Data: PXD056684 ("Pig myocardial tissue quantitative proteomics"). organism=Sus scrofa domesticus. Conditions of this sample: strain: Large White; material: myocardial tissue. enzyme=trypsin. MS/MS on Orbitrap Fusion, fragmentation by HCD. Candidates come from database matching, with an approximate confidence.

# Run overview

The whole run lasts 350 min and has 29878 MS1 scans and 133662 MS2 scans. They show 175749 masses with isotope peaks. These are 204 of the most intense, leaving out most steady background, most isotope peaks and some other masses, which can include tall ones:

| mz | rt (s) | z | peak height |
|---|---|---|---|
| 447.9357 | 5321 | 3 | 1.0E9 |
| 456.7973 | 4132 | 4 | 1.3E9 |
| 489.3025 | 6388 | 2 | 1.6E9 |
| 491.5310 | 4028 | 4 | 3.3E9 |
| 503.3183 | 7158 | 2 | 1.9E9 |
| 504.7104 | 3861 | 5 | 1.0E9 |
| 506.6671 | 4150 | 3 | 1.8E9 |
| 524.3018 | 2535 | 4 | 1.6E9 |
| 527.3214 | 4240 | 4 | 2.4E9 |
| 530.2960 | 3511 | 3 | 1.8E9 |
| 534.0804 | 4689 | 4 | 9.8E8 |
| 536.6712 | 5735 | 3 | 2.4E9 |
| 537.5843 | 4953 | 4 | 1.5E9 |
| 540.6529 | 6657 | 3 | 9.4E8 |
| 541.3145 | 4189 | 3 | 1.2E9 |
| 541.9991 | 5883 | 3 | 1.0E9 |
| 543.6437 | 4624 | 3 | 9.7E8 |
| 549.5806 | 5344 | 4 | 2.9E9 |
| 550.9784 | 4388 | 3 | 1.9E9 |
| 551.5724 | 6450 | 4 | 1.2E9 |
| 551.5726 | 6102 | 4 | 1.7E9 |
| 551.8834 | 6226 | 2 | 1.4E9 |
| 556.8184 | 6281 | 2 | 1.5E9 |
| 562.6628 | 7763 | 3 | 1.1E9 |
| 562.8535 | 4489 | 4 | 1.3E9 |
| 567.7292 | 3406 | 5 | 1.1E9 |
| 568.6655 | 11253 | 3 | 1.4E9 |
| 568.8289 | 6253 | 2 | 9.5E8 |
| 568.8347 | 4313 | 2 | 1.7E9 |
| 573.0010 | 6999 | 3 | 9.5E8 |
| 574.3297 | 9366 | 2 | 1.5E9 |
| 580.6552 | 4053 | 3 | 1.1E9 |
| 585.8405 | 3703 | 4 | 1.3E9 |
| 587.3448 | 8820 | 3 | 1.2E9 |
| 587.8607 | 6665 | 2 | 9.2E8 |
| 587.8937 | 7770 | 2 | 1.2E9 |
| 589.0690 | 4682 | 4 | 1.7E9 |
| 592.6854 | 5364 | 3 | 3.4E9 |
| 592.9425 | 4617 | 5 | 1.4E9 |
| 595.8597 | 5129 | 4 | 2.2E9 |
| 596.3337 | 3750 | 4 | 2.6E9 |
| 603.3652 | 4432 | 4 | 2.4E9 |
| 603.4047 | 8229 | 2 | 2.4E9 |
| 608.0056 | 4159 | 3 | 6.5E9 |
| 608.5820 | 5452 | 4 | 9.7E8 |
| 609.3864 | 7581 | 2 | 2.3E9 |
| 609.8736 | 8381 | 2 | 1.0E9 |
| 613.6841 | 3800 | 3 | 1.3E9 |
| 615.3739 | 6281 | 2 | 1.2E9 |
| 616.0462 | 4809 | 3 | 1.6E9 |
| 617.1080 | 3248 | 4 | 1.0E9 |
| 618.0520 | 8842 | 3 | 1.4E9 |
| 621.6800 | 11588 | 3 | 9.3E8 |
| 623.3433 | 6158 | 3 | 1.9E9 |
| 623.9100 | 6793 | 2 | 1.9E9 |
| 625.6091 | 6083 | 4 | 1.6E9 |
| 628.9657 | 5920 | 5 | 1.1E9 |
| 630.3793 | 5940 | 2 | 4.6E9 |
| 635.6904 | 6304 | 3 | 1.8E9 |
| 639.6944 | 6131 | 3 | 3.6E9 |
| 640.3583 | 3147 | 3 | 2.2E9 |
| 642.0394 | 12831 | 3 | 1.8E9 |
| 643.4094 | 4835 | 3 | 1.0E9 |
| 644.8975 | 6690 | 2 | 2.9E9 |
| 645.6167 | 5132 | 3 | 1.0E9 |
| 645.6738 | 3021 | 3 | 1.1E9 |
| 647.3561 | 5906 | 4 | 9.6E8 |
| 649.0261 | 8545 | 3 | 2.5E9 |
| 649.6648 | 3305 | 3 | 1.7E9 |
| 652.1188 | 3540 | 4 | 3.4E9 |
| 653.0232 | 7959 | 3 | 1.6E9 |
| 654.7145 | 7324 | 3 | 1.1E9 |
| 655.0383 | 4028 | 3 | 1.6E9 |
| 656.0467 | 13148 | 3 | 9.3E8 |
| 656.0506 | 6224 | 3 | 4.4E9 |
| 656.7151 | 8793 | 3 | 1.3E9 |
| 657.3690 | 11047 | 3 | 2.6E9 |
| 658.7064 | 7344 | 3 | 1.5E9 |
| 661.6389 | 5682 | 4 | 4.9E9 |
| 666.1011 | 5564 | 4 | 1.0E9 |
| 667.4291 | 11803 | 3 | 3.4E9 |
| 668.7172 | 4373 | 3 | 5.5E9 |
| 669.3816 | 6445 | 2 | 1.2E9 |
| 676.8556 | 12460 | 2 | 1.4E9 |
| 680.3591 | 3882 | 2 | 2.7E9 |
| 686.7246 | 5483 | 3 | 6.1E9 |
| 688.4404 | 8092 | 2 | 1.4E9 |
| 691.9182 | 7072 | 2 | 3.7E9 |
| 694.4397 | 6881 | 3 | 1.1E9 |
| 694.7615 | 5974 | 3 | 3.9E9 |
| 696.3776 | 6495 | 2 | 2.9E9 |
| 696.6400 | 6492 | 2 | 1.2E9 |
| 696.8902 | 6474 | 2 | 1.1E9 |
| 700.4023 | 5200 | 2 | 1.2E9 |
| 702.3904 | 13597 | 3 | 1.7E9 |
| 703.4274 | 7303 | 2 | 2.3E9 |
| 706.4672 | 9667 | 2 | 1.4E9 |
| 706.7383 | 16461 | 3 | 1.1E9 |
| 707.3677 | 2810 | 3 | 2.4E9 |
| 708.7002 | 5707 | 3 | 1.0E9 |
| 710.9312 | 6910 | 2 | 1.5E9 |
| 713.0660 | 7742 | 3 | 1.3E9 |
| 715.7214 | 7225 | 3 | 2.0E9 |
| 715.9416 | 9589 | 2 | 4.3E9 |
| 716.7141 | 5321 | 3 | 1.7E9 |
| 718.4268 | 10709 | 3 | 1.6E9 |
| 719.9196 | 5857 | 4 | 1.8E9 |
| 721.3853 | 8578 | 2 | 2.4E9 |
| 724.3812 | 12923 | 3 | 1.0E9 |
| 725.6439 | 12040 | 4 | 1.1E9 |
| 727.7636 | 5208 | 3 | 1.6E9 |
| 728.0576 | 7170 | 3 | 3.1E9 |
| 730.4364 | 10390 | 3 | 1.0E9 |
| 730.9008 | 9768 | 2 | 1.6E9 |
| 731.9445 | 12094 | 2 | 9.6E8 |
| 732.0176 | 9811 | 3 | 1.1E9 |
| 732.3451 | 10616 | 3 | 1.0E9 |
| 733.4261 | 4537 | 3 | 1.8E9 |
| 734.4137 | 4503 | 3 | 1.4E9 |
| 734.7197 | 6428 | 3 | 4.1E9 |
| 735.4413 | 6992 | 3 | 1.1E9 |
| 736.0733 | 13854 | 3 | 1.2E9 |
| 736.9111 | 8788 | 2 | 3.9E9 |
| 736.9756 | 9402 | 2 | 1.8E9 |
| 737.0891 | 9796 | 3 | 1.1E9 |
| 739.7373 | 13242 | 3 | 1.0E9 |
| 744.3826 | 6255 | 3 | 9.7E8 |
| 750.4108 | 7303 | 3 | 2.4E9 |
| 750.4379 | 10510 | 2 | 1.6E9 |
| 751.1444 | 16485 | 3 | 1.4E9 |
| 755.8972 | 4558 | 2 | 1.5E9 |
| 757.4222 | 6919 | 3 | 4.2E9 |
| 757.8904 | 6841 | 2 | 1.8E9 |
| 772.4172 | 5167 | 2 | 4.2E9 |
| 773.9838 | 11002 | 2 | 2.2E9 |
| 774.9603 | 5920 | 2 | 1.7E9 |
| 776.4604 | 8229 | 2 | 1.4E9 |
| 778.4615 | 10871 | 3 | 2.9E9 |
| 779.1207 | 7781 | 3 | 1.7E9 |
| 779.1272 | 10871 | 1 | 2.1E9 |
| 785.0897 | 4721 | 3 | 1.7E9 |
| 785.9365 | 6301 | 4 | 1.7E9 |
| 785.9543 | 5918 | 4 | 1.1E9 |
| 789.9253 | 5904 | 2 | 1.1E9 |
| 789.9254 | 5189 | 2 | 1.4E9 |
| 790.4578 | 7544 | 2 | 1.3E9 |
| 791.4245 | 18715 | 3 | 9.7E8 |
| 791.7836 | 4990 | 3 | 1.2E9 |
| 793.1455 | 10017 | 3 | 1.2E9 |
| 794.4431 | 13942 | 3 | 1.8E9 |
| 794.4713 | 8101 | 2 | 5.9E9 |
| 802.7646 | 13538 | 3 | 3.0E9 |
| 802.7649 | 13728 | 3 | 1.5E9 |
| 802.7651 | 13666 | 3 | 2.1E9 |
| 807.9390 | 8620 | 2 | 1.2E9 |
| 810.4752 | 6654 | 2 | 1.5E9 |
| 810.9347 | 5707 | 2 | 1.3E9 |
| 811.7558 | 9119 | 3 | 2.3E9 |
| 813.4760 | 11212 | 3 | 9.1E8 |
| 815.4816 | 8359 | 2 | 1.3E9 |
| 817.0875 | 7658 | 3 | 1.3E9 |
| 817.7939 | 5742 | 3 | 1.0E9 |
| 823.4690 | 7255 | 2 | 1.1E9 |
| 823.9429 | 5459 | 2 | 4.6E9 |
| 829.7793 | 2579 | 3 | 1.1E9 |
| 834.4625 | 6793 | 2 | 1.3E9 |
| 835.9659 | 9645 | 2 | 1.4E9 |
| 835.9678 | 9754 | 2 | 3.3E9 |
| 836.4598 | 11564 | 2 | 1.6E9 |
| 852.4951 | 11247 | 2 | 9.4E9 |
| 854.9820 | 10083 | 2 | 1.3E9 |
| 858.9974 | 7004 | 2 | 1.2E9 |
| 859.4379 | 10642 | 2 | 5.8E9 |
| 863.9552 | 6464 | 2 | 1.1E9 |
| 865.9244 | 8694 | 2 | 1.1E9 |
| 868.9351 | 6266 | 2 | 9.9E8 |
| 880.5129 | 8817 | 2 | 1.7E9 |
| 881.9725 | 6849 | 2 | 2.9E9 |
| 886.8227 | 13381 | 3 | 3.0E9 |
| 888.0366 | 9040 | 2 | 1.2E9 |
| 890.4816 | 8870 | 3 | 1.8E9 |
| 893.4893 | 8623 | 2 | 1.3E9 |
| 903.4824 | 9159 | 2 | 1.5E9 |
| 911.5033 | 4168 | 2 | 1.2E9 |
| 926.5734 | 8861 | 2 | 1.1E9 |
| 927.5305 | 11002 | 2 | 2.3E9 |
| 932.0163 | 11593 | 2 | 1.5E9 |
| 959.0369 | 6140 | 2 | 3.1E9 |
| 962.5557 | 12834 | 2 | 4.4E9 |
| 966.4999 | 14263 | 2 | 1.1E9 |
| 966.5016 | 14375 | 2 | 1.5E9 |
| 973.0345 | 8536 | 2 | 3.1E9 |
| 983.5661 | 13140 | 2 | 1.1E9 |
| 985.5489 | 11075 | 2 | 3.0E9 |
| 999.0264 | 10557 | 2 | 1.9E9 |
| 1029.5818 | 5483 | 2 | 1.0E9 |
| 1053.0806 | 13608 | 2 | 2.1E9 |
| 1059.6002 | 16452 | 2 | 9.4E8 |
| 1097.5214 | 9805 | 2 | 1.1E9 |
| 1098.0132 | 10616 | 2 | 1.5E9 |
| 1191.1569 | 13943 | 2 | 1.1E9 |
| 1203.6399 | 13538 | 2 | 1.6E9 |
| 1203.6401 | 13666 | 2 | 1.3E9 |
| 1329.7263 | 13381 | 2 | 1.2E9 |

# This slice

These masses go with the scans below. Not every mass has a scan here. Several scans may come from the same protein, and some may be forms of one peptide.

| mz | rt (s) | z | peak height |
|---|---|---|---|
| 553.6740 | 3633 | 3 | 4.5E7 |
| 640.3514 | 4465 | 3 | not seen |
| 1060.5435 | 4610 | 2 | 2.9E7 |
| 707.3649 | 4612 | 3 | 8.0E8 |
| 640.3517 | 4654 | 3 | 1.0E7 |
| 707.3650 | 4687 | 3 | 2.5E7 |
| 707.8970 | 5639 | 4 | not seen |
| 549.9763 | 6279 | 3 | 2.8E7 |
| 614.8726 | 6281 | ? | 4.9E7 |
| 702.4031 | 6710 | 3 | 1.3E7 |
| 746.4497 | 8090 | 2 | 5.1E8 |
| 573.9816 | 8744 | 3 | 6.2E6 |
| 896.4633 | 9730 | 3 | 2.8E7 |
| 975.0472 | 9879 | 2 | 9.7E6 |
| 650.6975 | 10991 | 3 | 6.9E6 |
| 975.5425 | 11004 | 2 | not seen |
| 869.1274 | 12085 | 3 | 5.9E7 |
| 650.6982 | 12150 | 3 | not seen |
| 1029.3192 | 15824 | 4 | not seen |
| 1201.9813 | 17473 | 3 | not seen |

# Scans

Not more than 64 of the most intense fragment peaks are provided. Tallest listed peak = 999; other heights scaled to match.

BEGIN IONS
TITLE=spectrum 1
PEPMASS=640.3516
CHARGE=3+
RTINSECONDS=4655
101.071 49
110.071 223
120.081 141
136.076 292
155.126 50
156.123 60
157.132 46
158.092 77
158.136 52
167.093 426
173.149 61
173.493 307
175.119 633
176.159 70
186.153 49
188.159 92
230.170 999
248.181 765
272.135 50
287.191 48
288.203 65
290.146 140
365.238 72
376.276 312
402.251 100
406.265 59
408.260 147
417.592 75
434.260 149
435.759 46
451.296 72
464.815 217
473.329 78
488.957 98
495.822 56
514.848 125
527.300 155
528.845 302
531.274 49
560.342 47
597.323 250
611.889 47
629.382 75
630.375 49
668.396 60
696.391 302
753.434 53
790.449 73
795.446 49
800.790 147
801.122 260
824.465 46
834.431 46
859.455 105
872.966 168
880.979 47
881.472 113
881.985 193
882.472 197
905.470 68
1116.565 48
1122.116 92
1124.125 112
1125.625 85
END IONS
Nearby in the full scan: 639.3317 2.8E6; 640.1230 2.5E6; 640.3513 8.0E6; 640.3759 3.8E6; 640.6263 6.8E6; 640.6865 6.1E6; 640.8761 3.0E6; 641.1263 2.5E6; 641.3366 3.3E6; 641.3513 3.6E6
Peak labels: y1 175.119; y2 290.146; y5 2+ 402.251; b1 287.191; b2 434.260; b3 597.323; b4 696.391; b5 859.455; b7 1116.565; b11 2+ 872.966; y1-NH3 158.092; y2-H2O 272.135; y3-NH3 630.375; a2 406.265; a4 668.396; int GVK(tmt)N(deam) 629.382; imm(Q) 101.071; imm(F) 120.081; imm(Y) 136.076; whole tag 230.170
ID: (tmt)-GFYVYQEGVK(tmt)N(deam)R - confident
Protein: Trifunctional enzyme subunit alpha, mitochondrial (HADHA, Q29554)

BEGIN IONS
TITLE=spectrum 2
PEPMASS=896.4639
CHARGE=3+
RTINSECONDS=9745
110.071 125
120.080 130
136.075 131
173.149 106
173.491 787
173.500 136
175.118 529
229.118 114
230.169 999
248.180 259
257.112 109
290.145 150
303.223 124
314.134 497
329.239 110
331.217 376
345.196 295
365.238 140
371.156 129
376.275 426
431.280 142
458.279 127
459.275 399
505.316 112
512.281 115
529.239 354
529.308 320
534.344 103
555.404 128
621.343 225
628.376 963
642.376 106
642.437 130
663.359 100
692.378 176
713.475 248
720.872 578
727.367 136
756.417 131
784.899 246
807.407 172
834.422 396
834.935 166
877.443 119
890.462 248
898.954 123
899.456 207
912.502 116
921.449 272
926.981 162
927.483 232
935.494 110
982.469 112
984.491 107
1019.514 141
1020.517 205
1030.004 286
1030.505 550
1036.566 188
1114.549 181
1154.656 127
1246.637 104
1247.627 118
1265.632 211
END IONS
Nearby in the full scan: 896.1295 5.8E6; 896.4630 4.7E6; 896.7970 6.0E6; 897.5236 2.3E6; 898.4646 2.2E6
Peak labels: none made
ID: not identified

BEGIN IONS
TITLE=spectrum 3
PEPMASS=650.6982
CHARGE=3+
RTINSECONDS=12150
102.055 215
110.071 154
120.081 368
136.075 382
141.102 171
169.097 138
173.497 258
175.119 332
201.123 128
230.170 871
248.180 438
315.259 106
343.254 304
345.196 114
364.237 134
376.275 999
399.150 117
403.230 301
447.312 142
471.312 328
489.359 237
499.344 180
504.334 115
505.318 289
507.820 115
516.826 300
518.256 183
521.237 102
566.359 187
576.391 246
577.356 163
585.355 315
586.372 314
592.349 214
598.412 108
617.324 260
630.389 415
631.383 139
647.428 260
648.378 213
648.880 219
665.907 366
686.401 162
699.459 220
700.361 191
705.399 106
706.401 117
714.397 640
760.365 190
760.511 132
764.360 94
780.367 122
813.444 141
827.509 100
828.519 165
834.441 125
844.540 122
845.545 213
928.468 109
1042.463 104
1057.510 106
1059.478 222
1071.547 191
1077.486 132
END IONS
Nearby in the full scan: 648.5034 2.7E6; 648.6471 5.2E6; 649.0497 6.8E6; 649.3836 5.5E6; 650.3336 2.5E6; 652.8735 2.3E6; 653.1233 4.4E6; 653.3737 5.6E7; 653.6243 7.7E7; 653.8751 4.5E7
Peak labels: y1 376.275; y2 489.359; y3 576.391; y4 647.428; y5 760.511; b1 345.196; b5 760.365; b8 1077.486; b8-H2O 1059.478; imm(E) 102.055; whole tag 230.170
ID: (tmt)-N(deam)VNSDTESILASLK(tmt) - probable
Protein: Trifunctional enzyme subunit alpha, mitochondrial (HADHA, Q29554)

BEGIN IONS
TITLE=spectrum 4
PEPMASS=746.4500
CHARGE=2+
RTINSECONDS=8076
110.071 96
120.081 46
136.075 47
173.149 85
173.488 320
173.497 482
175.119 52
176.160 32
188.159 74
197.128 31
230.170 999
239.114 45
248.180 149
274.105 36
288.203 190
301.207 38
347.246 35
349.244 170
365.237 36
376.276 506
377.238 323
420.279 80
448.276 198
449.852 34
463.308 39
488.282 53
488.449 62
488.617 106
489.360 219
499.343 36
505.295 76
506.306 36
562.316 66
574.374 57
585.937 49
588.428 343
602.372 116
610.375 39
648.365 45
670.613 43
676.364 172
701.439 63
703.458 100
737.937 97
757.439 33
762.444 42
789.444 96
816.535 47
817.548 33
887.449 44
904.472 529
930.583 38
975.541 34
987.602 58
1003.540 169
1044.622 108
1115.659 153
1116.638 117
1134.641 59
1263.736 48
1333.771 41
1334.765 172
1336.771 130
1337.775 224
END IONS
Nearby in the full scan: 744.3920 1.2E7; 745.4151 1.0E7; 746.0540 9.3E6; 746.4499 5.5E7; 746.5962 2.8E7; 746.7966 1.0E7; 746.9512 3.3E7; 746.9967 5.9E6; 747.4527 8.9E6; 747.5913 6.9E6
Peak labels: y1 376.276; y2 489.360; y3 588.428; y4 703.458; y5 816.535; y6 930.583; y7 987.602; y8 1044.622; y9 1115.659; b1 377.238; b2 448.276; b3 505.295; b4 562.316; b5 676.364; b6 789.444; b7 904.472; b8 1003.540; b7-NH3 887.449; a1 349.244; a2 420.279; a5 648.365; a8 975.541; precursor-NH3 2+ 737.937; imm(F) 120.081; whole tag 230.170
ID: (tmt)-FAGGNLDVLK(tmt) - confident
Protein: Trifunctional enzyme subunit alpha, mitochondrial (HADHA, Q29554)

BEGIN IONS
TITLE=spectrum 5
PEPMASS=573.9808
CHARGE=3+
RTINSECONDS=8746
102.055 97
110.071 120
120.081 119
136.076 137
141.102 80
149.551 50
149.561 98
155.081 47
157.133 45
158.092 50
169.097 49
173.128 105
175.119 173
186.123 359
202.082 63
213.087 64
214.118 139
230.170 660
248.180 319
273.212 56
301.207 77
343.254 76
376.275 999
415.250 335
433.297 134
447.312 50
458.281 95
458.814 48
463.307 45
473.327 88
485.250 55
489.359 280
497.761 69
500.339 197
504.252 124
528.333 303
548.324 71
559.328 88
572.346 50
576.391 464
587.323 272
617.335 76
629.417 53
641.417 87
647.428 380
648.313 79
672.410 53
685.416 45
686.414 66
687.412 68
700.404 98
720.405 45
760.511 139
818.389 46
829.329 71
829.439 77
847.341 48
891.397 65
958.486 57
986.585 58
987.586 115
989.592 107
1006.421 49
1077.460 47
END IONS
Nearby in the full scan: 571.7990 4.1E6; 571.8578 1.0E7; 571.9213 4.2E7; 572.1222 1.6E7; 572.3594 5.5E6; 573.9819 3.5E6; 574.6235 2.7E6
Relative to scan 3, the neutral mass is about 230.15 Da lighter. Recurring here: that scan's y1, y2, y3, y4 and y5. Shifted by that mass: scan 3's b8 to 847.341.
Peak labels: y1 376.275; y2 489.359; y3 576.391; y4 647.428; y5 760.511; b2 214.118; b8 847.341; y4-H2O 629.417; b8-H2O 829.329; a2 186.123; imm(E) 102.055; whole tag 230.170
ID: NVNSDTESILASLK(tmt) - confident
Protein: Trifunctional enzyme subunit alpha, mitochondrial (HADHA, Q29554)

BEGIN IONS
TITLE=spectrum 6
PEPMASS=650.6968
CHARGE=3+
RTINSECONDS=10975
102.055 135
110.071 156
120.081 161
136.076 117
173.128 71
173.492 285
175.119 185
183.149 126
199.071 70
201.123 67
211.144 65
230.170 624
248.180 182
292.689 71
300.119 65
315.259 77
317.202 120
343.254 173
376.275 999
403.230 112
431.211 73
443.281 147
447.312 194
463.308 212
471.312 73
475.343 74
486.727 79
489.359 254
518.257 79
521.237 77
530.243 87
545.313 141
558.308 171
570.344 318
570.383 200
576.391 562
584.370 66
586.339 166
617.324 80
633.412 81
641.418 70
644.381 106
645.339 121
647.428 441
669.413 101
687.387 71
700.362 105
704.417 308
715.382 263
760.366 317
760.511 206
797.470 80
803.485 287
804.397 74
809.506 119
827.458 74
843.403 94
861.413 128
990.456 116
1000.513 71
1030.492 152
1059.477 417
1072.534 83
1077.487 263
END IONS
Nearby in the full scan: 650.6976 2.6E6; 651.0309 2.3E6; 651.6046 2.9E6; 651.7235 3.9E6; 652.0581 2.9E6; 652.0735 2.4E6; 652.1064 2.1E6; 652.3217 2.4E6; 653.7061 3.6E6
Same precursor as scan 3, but 20 min earlier. A modification may sit on another residue here, which would move the fragments between the two sites. Recurring here: scan 3's b5, b8, y1, y2, y3, y4 and y5.
Peak labels: y1 376.275; y2 489.359; y3 576.391; y4 647.428; y5 760.511; b2 443.281; b3 558.308; b4 645.339; b5 760.366; b6 861.413; b7 990.456; b8 1077.487; b6-H2O 843.403; b8-H2O 1059.477; int TESI 431.211; imm(E) 102.055; whole tag 230.170
ID: (tmt)-NVN(deam)SDTESILASLK(tmt) - probable; or (tmt)-N(deam)VNSDTESILASLK(tmt) - unlikely
Protein: Trifunctional enzyme subunit alpha, mitochondrial (HADHA, Q29554)

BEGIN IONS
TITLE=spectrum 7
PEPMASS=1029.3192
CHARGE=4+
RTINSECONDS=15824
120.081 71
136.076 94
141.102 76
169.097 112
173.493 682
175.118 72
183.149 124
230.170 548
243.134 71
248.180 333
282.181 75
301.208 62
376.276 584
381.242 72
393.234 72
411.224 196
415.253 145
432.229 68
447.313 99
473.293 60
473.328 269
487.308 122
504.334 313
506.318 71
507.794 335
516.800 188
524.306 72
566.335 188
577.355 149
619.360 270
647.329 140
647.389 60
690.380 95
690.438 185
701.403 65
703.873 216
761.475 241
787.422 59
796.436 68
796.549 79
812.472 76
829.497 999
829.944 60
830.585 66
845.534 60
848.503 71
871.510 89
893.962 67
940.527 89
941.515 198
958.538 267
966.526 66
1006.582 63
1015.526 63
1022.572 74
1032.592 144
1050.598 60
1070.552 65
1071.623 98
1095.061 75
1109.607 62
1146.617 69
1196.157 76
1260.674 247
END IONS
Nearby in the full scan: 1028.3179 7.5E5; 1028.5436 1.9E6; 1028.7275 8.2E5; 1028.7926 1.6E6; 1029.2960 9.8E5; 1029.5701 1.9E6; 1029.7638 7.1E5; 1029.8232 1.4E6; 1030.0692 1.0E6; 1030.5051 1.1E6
Peak labels: y1 376.276; y2 504.334; y3 619.360; y5 829.497; y5 2+ 415.253; y6 958.538; y7 1071.623; b1 393.234; b2 506.318; b3 577.355; b4 690.438; b5 761.475; b6 848.503; b8 1050.598; b17 2+ 1146.617; b18 2+ 1196.157; b19 2+ 1260.674; y2-NH3 487.308; y5-NH3 812.472; y6-H2O 940.527; y6-NH3 941.515; b8-H2O 1032.592; int PA-CO 141.102; int PA 169.097; int LE 243.134; int PAL 282.181; int EPAL 411.224; int PALEL 524.306; imm(Y) 136.076; whole tag 230.170
ID: (tmt)-YIAIASTTVETAEPEK(tmt)EVEPALELLEPIDQK(tmt) - confident
Protein: Rab GDP dissociation inhibitor (GDI1, A0A287BJD1)

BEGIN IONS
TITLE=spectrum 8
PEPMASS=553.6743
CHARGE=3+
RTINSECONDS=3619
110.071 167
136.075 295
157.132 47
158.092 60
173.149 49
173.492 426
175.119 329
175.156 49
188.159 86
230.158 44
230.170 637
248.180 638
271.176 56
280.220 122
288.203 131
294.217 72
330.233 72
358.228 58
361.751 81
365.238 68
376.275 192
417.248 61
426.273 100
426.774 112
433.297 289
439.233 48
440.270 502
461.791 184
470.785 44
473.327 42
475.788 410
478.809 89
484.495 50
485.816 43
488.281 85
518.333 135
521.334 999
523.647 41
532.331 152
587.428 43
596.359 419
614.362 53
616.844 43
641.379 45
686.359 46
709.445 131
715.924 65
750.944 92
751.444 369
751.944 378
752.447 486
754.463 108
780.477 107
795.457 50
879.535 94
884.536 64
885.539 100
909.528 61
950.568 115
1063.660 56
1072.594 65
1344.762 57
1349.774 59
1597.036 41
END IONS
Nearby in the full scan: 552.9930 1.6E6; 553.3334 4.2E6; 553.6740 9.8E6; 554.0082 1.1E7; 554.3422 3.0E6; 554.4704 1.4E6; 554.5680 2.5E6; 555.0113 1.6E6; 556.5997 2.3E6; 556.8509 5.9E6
Peak labels: y1 376.275; y2 433.297; y3 596.359; y4 709.445; y5 780.477; y6 909.528; y7 1072.594; b1 587.428; b1 2+ 294.217; b3 879.535; b3 2+ 440.270; b4 950.568; b4 2+ 475.788; b5 1063.660; b5 2+ 532.331; imm(Y) 136.075; whole tag 230.170
ID: (tmt)-K(tmt)YEAIYGK(tmt) - confident
Protein: Trifunctional enzyme subunit alpha, mitochondrial (HADHA, Q29554)

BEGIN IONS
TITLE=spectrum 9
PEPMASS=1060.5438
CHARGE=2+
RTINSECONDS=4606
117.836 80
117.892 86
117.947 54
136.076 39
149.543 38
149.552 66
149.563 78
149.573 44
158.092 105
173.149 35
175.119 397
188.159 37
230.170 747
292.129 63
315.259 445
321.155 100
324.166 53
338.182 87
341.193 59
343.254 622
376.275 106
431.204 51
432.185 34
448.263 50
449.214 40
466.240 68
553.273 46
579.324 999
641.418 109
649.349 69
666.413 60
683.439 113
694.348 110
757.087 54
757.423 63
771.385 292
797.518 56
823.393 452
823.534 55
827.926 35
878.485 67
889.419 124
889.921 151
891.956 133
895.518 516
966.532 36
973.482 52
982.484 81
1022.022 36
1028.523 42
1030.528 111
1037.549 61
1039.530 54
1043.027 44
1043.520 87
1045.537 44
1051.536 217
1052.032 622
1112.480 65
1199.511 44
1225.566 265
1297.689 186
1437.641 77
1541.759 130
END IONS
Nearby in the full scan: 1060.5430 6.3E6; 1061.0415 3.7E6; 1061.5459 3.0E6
Peak labels: y1 175.119; y2 338.182; y3 466.240; y4 579.324; y5 694.348; y6 823.393; y9 1112.480; y10 1225.566; y12 1437.641; y15 2+ 889.419; b1 343.254; b4 683.439; b6 895.518; b10 1297.689; b10 2+ 649.349; b12 1541.759; b12 2+ 771.385; b13 2+ 827.926; b14 2+ 891.956; b15 2+ 973.482; y1-NH3 158.092; y2-NH3 321.155; y3-NH3 449.214; b4-NH3 666.413; b6-NH3 878.485; a1 315.259; precursor-H2O 2+ 1051.536; precursor-NH3 2+ 1052.032; int QY 292.129; int PSR 341.193; int PSRPD 553.273; imm(Y) 136.076; whole tag 230.170; y15 2+ iso1 889.921
ID: (tmt)-IPSRPDISSDEDIQYR - confident
Protein: Trifunctional enzyme subunit alpha, mitochondrial (HADHA, Q29554)

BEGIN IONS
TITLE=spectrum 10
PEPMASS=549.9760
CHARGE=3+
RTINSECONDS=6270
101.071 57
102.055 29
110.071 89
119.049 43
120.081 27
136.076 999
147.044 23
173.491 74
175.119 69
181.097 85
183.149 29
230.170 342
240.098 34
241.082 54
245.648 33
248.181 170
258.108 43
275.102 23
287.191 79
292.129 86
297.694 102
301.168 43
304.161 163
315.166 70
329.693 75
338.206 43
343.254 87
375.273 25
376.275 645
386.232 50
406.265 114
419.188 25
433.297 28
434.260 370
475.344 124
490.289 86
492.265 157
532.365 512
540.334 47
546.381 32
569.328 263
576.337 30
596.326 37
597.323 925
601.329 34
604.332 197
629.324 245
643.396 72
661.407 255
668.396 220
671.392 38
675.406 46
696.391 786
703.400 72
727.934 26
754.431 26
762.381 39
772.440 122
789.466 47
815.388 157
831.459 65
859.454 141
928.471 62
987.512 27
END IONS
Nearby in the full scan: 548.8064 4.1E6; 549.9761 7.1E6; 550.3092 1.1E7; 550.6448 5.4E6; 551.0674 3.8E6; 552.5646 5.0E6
Against scan 1, this peptide measures about 271.13 Da lighter. Shared peaks include that scan's b1, b2, b3, b4 and b5.
Peak labels: y1 376.275; y2 475.344; y3 532.365; y4 661.407; y5 789.466; b1 287.191; b2 434.260; b3 597.323; b4 696.391; b5 859.454; b6 987.512; y4-H2O 643.396; y5-NH3 772.440; y5-H2O 2+ 386.232; a2 406.265; a3 569.328; a4 668.396; a5 831.459; int QE-H2O 240.098; int QE 258.108; int YQ 292.129; imm(Q) 101.071; imm(E) 102.055; imm(F) 120.081; imm(Y) 136.076; whole tag 230.170
ID: (tmt)-GFYVYQEGVK(tmt) - confident
Protein: Trifunctional enzyme subunit alpha, mitochondrial (HADHA, Q29554)

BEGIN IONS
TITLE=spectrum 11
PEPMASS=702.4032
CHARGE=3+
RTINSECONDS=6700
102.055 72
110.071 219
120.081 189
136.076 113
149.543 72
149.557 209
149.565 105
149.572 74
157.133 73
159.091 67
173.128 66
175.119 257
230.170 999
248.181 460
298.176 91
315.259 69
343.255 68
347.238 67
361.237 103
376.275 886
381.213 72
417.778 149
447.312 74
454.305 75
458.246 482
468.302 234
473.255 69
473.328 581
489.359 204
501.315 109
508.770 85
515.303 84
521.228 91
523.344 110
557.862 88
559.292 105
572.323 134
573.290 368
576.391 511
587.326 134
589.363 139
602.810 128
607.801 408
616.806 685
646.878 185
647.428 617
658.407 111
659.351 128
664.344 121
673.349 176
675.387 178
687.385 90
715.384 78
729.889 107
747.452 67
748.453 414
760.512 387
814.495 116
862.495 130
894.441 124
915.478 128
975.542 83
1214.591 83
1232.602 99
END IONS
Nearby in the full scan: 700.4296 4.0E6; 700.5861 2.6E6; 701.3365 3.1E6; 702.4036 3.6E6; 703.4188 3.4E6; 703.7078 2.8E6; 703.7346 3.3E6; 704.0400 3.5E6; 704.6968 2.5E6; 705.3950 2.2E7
Compared with scan 5, this peptide measures about 385.27 Da heavier. Recurring here: scan 5's y1, y2, y3, y4 and y5. Moved by the same mass: scan 5's b8 to 1232.602 (b9 here).
Peak labels: y1 376.275; y2 489.359; y3 576.391; y4 647.428; y5 760.512; b6 915.478; b6 2+ 458.246; b7 2+ 508.770; b8 2+ 573.290; b9 1232.602; b9 2+ 616.806; b10 2+ 673.349; b11 2+ 729.889; b9-H2O 1214.591; b9-H2O 2+ 607.801; b10-H2O 2+ 664.344; imm(E) 102.055; whole tag 230.170
ID: (tmt)-RNVNSDTESILASLK(tmt) - confident
Protein: Trifunctional enzyme subunit alpha, mitochondrial (HADHA, Q29554)

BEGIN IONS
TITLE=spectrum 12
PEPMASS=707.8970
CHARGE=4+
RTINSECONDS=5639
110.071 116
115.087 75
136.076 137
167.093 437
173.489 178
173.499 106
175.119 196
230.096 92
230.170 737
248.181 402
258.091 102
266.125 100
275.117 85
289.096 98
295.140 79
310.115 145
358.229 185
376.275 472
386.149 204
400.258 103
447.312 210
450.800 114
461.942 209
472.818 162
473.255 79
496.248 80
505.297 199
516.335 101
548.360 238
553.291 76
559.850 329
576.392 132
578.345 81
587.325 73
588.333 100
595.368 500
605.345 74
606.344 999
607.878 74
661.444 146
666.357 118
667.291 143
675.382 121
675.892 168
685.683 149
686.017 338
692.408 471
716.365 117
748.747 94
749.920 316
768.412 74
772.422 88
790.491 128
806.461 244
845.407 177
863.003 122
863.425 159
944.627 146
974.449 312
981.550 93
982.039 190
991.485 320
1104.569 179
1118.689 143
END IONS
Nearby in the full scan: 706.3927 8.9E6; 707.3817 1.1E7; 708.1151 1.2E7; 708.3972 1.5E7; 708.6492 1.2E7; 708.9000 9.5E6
Peak labels: y1 376.275; y4 944.627; y4 2+ 472.818; y5 2+ 516.335; y6 1118.689; y6 2+ 559.850; y7 2+ 595.368; y8 2+ 692.408; y8 3+ 461.942; y9 2+ 749.920; y10 2+ 806.461; y11 2+ 863.003; b1 358.229; b2 505.297; b3 606.344; b5 863.425; b6 991.485; b7 1104.569; b3-H2O 588.333; a3 578.345; int PC(cam)-CO 230.096; int PC(cam) 258.091; int H(cam)A 266.125; int C(cam)Q 289.096; int DH(cam) 310.115; int PC(cam)Q 386.149; imm(H) 110.071; whole tag 230.170
ID: (tmt)-QFTPC(cam)QLLIDH(cam)ASSPNK(tmt)K(tmt) - probable
Protein: Trifunctional enzyme subunit alpha, mitochondrial (HADHA, Q29554)

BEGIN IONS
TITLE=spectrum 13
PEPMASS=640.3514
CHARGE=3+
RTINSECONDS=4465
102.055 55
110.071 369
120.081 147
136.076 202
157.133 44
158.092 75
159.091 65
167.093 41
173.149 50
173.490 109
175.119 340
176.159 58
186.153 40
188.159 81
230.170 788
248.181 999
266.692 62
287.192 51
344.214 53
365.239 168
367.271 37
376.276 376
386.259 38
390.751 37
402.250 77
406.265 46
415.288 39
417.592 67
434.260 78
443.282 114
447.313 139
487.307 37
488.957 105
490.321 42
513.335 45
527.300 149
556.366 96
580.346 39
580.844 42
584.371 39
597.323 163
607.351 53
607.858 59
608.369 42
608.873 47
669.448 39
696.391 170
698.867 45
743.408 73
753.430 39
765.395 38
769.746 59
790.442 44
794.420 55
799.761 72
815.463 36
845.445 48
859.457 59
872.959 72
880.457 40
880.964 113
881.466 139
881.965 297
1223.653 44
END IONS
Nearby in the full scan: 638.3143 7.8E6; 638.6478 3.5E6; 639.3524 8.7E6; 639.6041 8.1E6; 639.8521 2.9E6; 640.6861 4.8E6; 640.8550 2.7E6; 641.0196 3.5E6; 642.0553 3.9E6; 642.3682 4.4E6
The same precursor as scan 1, but 3 min earlier. The peaks in common include scan 1's b1, b2, b3, b4, b5, y1 and y5 2+.
Peak labels: y1 175.119; y5 2+ 402.250; y8 1223.653; b1 287.192; b2 434.260; b3 597.323; b4 696.391; b5 859.457; b10 2+ 815.463; y1-NH3 158.092; a2 406.265; imm(E) 102.055; imm(F) 120.081; imm(Y) 136.076; whole tag 230.170
ID: (tmt)-GFYVYQEGVK(tmt)N(deam)R - confident
Protein: Trifunctional enzyme subunit alpha, mitochondrial (HADHA, Q29554)

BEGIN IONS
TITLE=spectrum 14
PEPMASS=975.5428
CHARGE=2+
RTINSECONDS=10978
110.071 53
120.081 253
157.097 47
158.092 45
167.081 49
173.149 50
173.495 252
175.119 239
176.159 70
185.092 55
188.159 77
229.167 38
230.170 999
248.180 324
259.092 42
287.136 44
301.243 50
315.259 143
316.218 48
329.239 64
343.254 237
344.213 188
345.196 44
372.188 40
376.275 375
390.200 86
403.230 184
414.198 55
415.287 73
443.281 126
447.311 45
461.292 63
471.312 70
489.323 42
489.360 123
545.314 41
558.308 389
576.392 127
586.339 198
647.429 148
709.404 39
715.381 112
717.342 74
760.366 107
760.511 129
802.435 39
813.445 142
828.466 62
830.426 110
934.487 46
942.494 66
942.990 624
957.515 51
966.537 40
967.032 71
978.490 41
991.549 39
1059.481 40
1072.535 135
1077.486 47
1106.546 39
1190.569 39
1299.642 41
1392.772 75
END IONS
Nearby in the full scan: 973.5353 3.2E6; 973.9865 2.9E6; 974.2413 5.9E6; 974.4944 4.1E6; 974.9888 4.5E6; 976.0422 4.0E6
Same neutral mass as scan 3, at another charge, but 20 min earlier. A modification may sit on another residue here, which would move the fragments between the two sites. Shared peaks include that scan's b5, b8, y1, y2, y3, y4 and y5.
Peak labels: y1 376.275; y2 489.360; y3 576.392; y4 647.429; y5 760.511; y11 1392.772; b1 344.213; b2 443.281; b3 558.308; b5 760.366; b8 1077.486; b9 1190.569; b8-H2O 1059.481; a1 316.218; a2 415.287; precursor-H2O 2+ 966.537; precursor-NH3 2+ 967.032; whole tag 230.170
ID: (tmt)-NVN(deam)SDTESILASLK(tmt) - confident
Protein: Trifunctional enzyme subunit alpha, mitochondrial (HADHA, Q29554)

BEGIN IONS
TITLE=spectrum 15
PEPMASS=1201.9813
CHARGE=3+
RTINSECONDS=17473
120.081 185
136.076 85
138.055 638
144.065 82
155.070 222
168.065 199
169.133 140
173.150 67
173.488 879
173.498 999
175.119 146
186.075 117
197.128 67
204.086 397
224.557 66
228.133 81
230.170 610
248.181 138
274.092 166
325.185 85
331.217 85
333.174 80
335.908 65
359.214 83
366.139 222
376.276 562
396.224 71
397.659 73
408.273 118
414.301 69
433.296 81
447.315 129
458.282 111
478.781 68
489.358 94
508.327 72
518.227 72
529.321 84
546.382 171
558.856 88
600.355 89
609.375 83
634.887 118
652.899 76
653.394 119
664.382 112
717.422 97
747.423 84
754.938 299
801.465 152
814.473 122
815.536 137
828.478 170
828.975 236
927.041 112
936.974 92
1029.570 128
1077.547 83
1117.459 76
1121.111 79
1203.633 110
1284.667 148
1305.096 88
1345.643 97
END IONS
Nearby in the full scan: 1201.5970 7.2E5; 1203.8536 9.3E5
Peak labels: y1 376.276; y2 447.315; y3 546.382; b3 815.536; b3 2+ 408.273; b5 2+ 508.327; b6 2+ 558.856; b7 2+ 609.375; b8 2+ 652.899; b10 2+ 754.938; b11 2+ 828.478; b9-H2O 2+ 717.422; int VGA 228.133; int PVGA 325.185; int PVGAA 396.224; imm(F) 120.081; whole tag 230.170; b11 2+ iso1 828.975
ID: (tmt)-K(tmt)LDSLTTSFGFPVGAATLM(ox)DEVGMDVAK(tmt) - possible; or (tmt)-K(tmt)LDSLTTSFGFPVGAATLMDEVGM(ox)DVAK(tmt) - unlikely
Protein: Trifunctional enzyme subunit alpha, mitochondrial (HADHA, Q29554)

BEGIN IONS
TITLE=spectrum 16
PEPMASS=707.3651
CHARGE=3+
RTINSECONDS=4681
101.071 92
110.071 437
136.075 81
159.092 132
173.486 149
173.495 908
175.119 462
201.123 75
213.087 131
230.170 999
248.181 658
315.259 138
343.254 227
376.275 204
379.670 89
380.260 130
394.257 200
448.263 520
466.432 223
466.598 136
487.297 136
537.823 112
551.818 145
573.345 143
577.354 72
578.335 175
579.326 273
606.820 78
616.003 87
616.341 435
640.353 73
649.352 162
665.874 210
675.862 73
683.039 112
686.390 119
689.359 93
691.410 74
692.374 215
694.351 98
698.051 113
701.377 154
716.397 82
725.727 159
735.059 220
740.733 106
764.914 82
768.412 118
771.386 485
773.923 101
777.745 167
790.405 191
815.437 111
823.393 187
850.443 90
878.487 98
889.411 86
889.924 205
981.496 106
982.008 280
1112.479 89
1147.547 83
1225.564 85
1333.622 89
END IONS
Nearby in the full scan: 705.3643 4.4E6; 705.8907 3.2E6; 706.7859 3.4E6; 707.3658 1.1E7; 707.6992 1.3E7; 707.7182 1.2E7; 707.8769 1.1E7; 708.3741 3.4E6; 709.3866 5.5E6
Same neutral mass as scan 9, in a different charge state. Recurring here: that scan's b12 2+, y1, y4, y5, y6, y9, y10 and y15 2+.
Peak labels: y1 175.119; y4 579.326; y5 694.351; y6 823.393; y9 1112.479; y10 1225.564; y15 2+ 889.411; b1 343.254; b6 2+ 448.263; b10 2+ 649.352; b12 2+ 771.386; b6-NH3 878.487; b10-H2O 2+ 640.353; a1 315.259; imm(Q) 101.071; imm(Y) 136.075; whole tag 230.170
ID: (tmt)-IPSRPDISSDEDIQYR - probable
Protein: Trifunctional enzyme subunit alpha, mitochondrial (HADHA, Q29554)

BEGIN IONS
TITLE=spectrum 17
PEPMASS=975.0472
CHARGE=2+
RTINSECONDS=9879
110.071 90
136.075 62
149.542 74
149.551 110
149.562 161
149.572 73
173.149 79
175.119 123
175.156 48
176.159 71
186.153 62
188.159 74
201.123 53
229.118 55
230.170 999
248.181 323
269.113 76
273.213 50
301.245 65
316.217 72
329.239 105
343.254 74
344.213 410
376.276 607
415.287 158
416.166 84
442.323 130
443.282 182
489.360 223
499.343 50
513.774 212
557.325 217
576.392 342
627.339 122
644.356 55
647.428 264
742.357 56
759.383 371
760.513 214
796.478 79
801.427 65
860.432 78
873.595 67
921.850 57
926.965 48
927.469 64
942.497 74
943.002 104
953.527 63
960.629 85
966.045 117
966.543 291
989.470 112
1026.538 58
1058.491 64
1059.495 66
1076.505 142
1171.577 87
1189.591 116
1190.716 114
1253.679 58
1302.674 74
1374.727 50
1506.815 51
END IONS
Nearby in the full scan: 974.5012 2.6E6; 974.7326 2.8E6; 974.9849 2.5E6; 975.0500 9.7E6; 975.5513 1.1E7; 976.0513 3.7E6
Compared with scan 5, the neutral mass is about 229.16 Da heavier. Recurring here: scan 5's y1, y2, y3, y4 and y5. Moved by the same mass: that scan's b2 to 443.282, b8 to 1076.505.
Peak labels: y1 376.276; y2 489.360; y3 576.392; y4 647.428; y5 760.513; y6 873.595; y7 960.629; y9 1190.716; y12 1506.815; b1 344.213; b2 443.282; b3 557.325; b4 644.356; b5 759.383; b6 860.432; b7 989.470; b8 1076.505; b9 1189.591; b10 1302.674; b5-NH3 742.357; b8-H2O 1058.491; b9-H2O 1171.577; a1 316.217; a2 415.287; precursor-H2O 2+ 966.045; precursor-NH3 2+ 966.543; int SI 201.123; whole tag 230.170; b8-H2O iso1 1059.495
ID: (tmt)-NVNSDTESILASLK(tmt) - confident
Protein: Trifunctional enzyme subunit alpha, mitochondrial (HADHA, Q29554)

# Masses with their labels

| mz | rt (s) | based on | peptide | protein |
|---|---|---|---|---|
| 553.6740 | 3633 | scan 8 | (tmt)-K(tmt)YEAIYGK(tmt) | HADHA |
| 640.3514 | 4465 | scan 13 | (tmt)-GFYVYQEGVK(tmt)N(deam)R | HADHA |
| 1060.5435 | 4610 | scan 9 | (tmt)-IPSRPDISSDEDIQYR | HADHA |
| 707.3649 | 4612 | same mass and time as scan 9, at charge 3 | (tmt)-IPSRPDISSDEDIQYR | HADHA |
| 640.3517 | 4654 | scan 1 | (tmt)-GFYVYQEGVK(tmt)N(deam)R | HADHA |
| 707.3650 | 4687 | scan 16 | (tmt)-IPSRPDISSDEDIQYR | HADHA |
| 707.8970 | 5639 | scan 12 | (tmt)-QFTPC(cam)QLLIDH(cam)ASSPNK(tmt)K(tmt) | HADHA |
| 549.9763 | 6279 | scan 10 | (tmt)-GFYVYQEGVK(tmt) | HADHA |
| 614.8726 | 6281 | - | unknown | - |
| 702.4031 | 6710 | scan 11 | (tmt)-RNVNSDTESILASLK(tmt) | HADHA |
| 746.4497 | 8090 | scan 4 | (tmt)-FAGGNLDVLK(tmt) | HADHA |
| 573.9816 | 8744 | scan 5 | NVNSDTESILASLK(tmt) | HADHA |
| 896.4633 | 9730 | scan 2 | unknown | - |
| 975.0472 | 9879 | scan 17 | (tmt)-NVNSDTESILASLK(tmt) | HADHA |
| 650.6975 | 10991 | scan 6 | (tmt)-NVN(deam)SDTESILASLK(tmt) (site uncertain) | HADHA |
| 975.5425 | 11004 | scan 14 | (tmt)-NVN(deam)SDTESILASLK(tmt) | HADHA |
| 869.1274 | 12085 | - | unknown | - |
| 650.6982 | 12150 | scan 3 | (tmt)-N(deam)VNSDTESILASLK(tmt) | HADHA |
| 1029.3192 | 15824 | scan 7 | (tmt)-YIAIASTTVETAEPEK(tmt)EVEPALELLEPIDQK(tmt) | GDI1 |
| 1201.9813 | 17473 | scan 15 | (tmt)-K(tmt)LDSLTTSFGFPVGAATLM(ox)DEVGMDVAK(tmt) (site uncertain) | HADHA |

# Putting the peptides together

- Scans 1, 3, 4, 5, 6, 8, 9, 10, 11, 12, 13, 14, 15, 16 and 17: 9 peptides of Trifunctional enzyme subunit alpha, mitochondrial (HADHA, Q29554). These scans cover residues 570-597, 611-620, 635-676 and 735-760 of its 763 residues.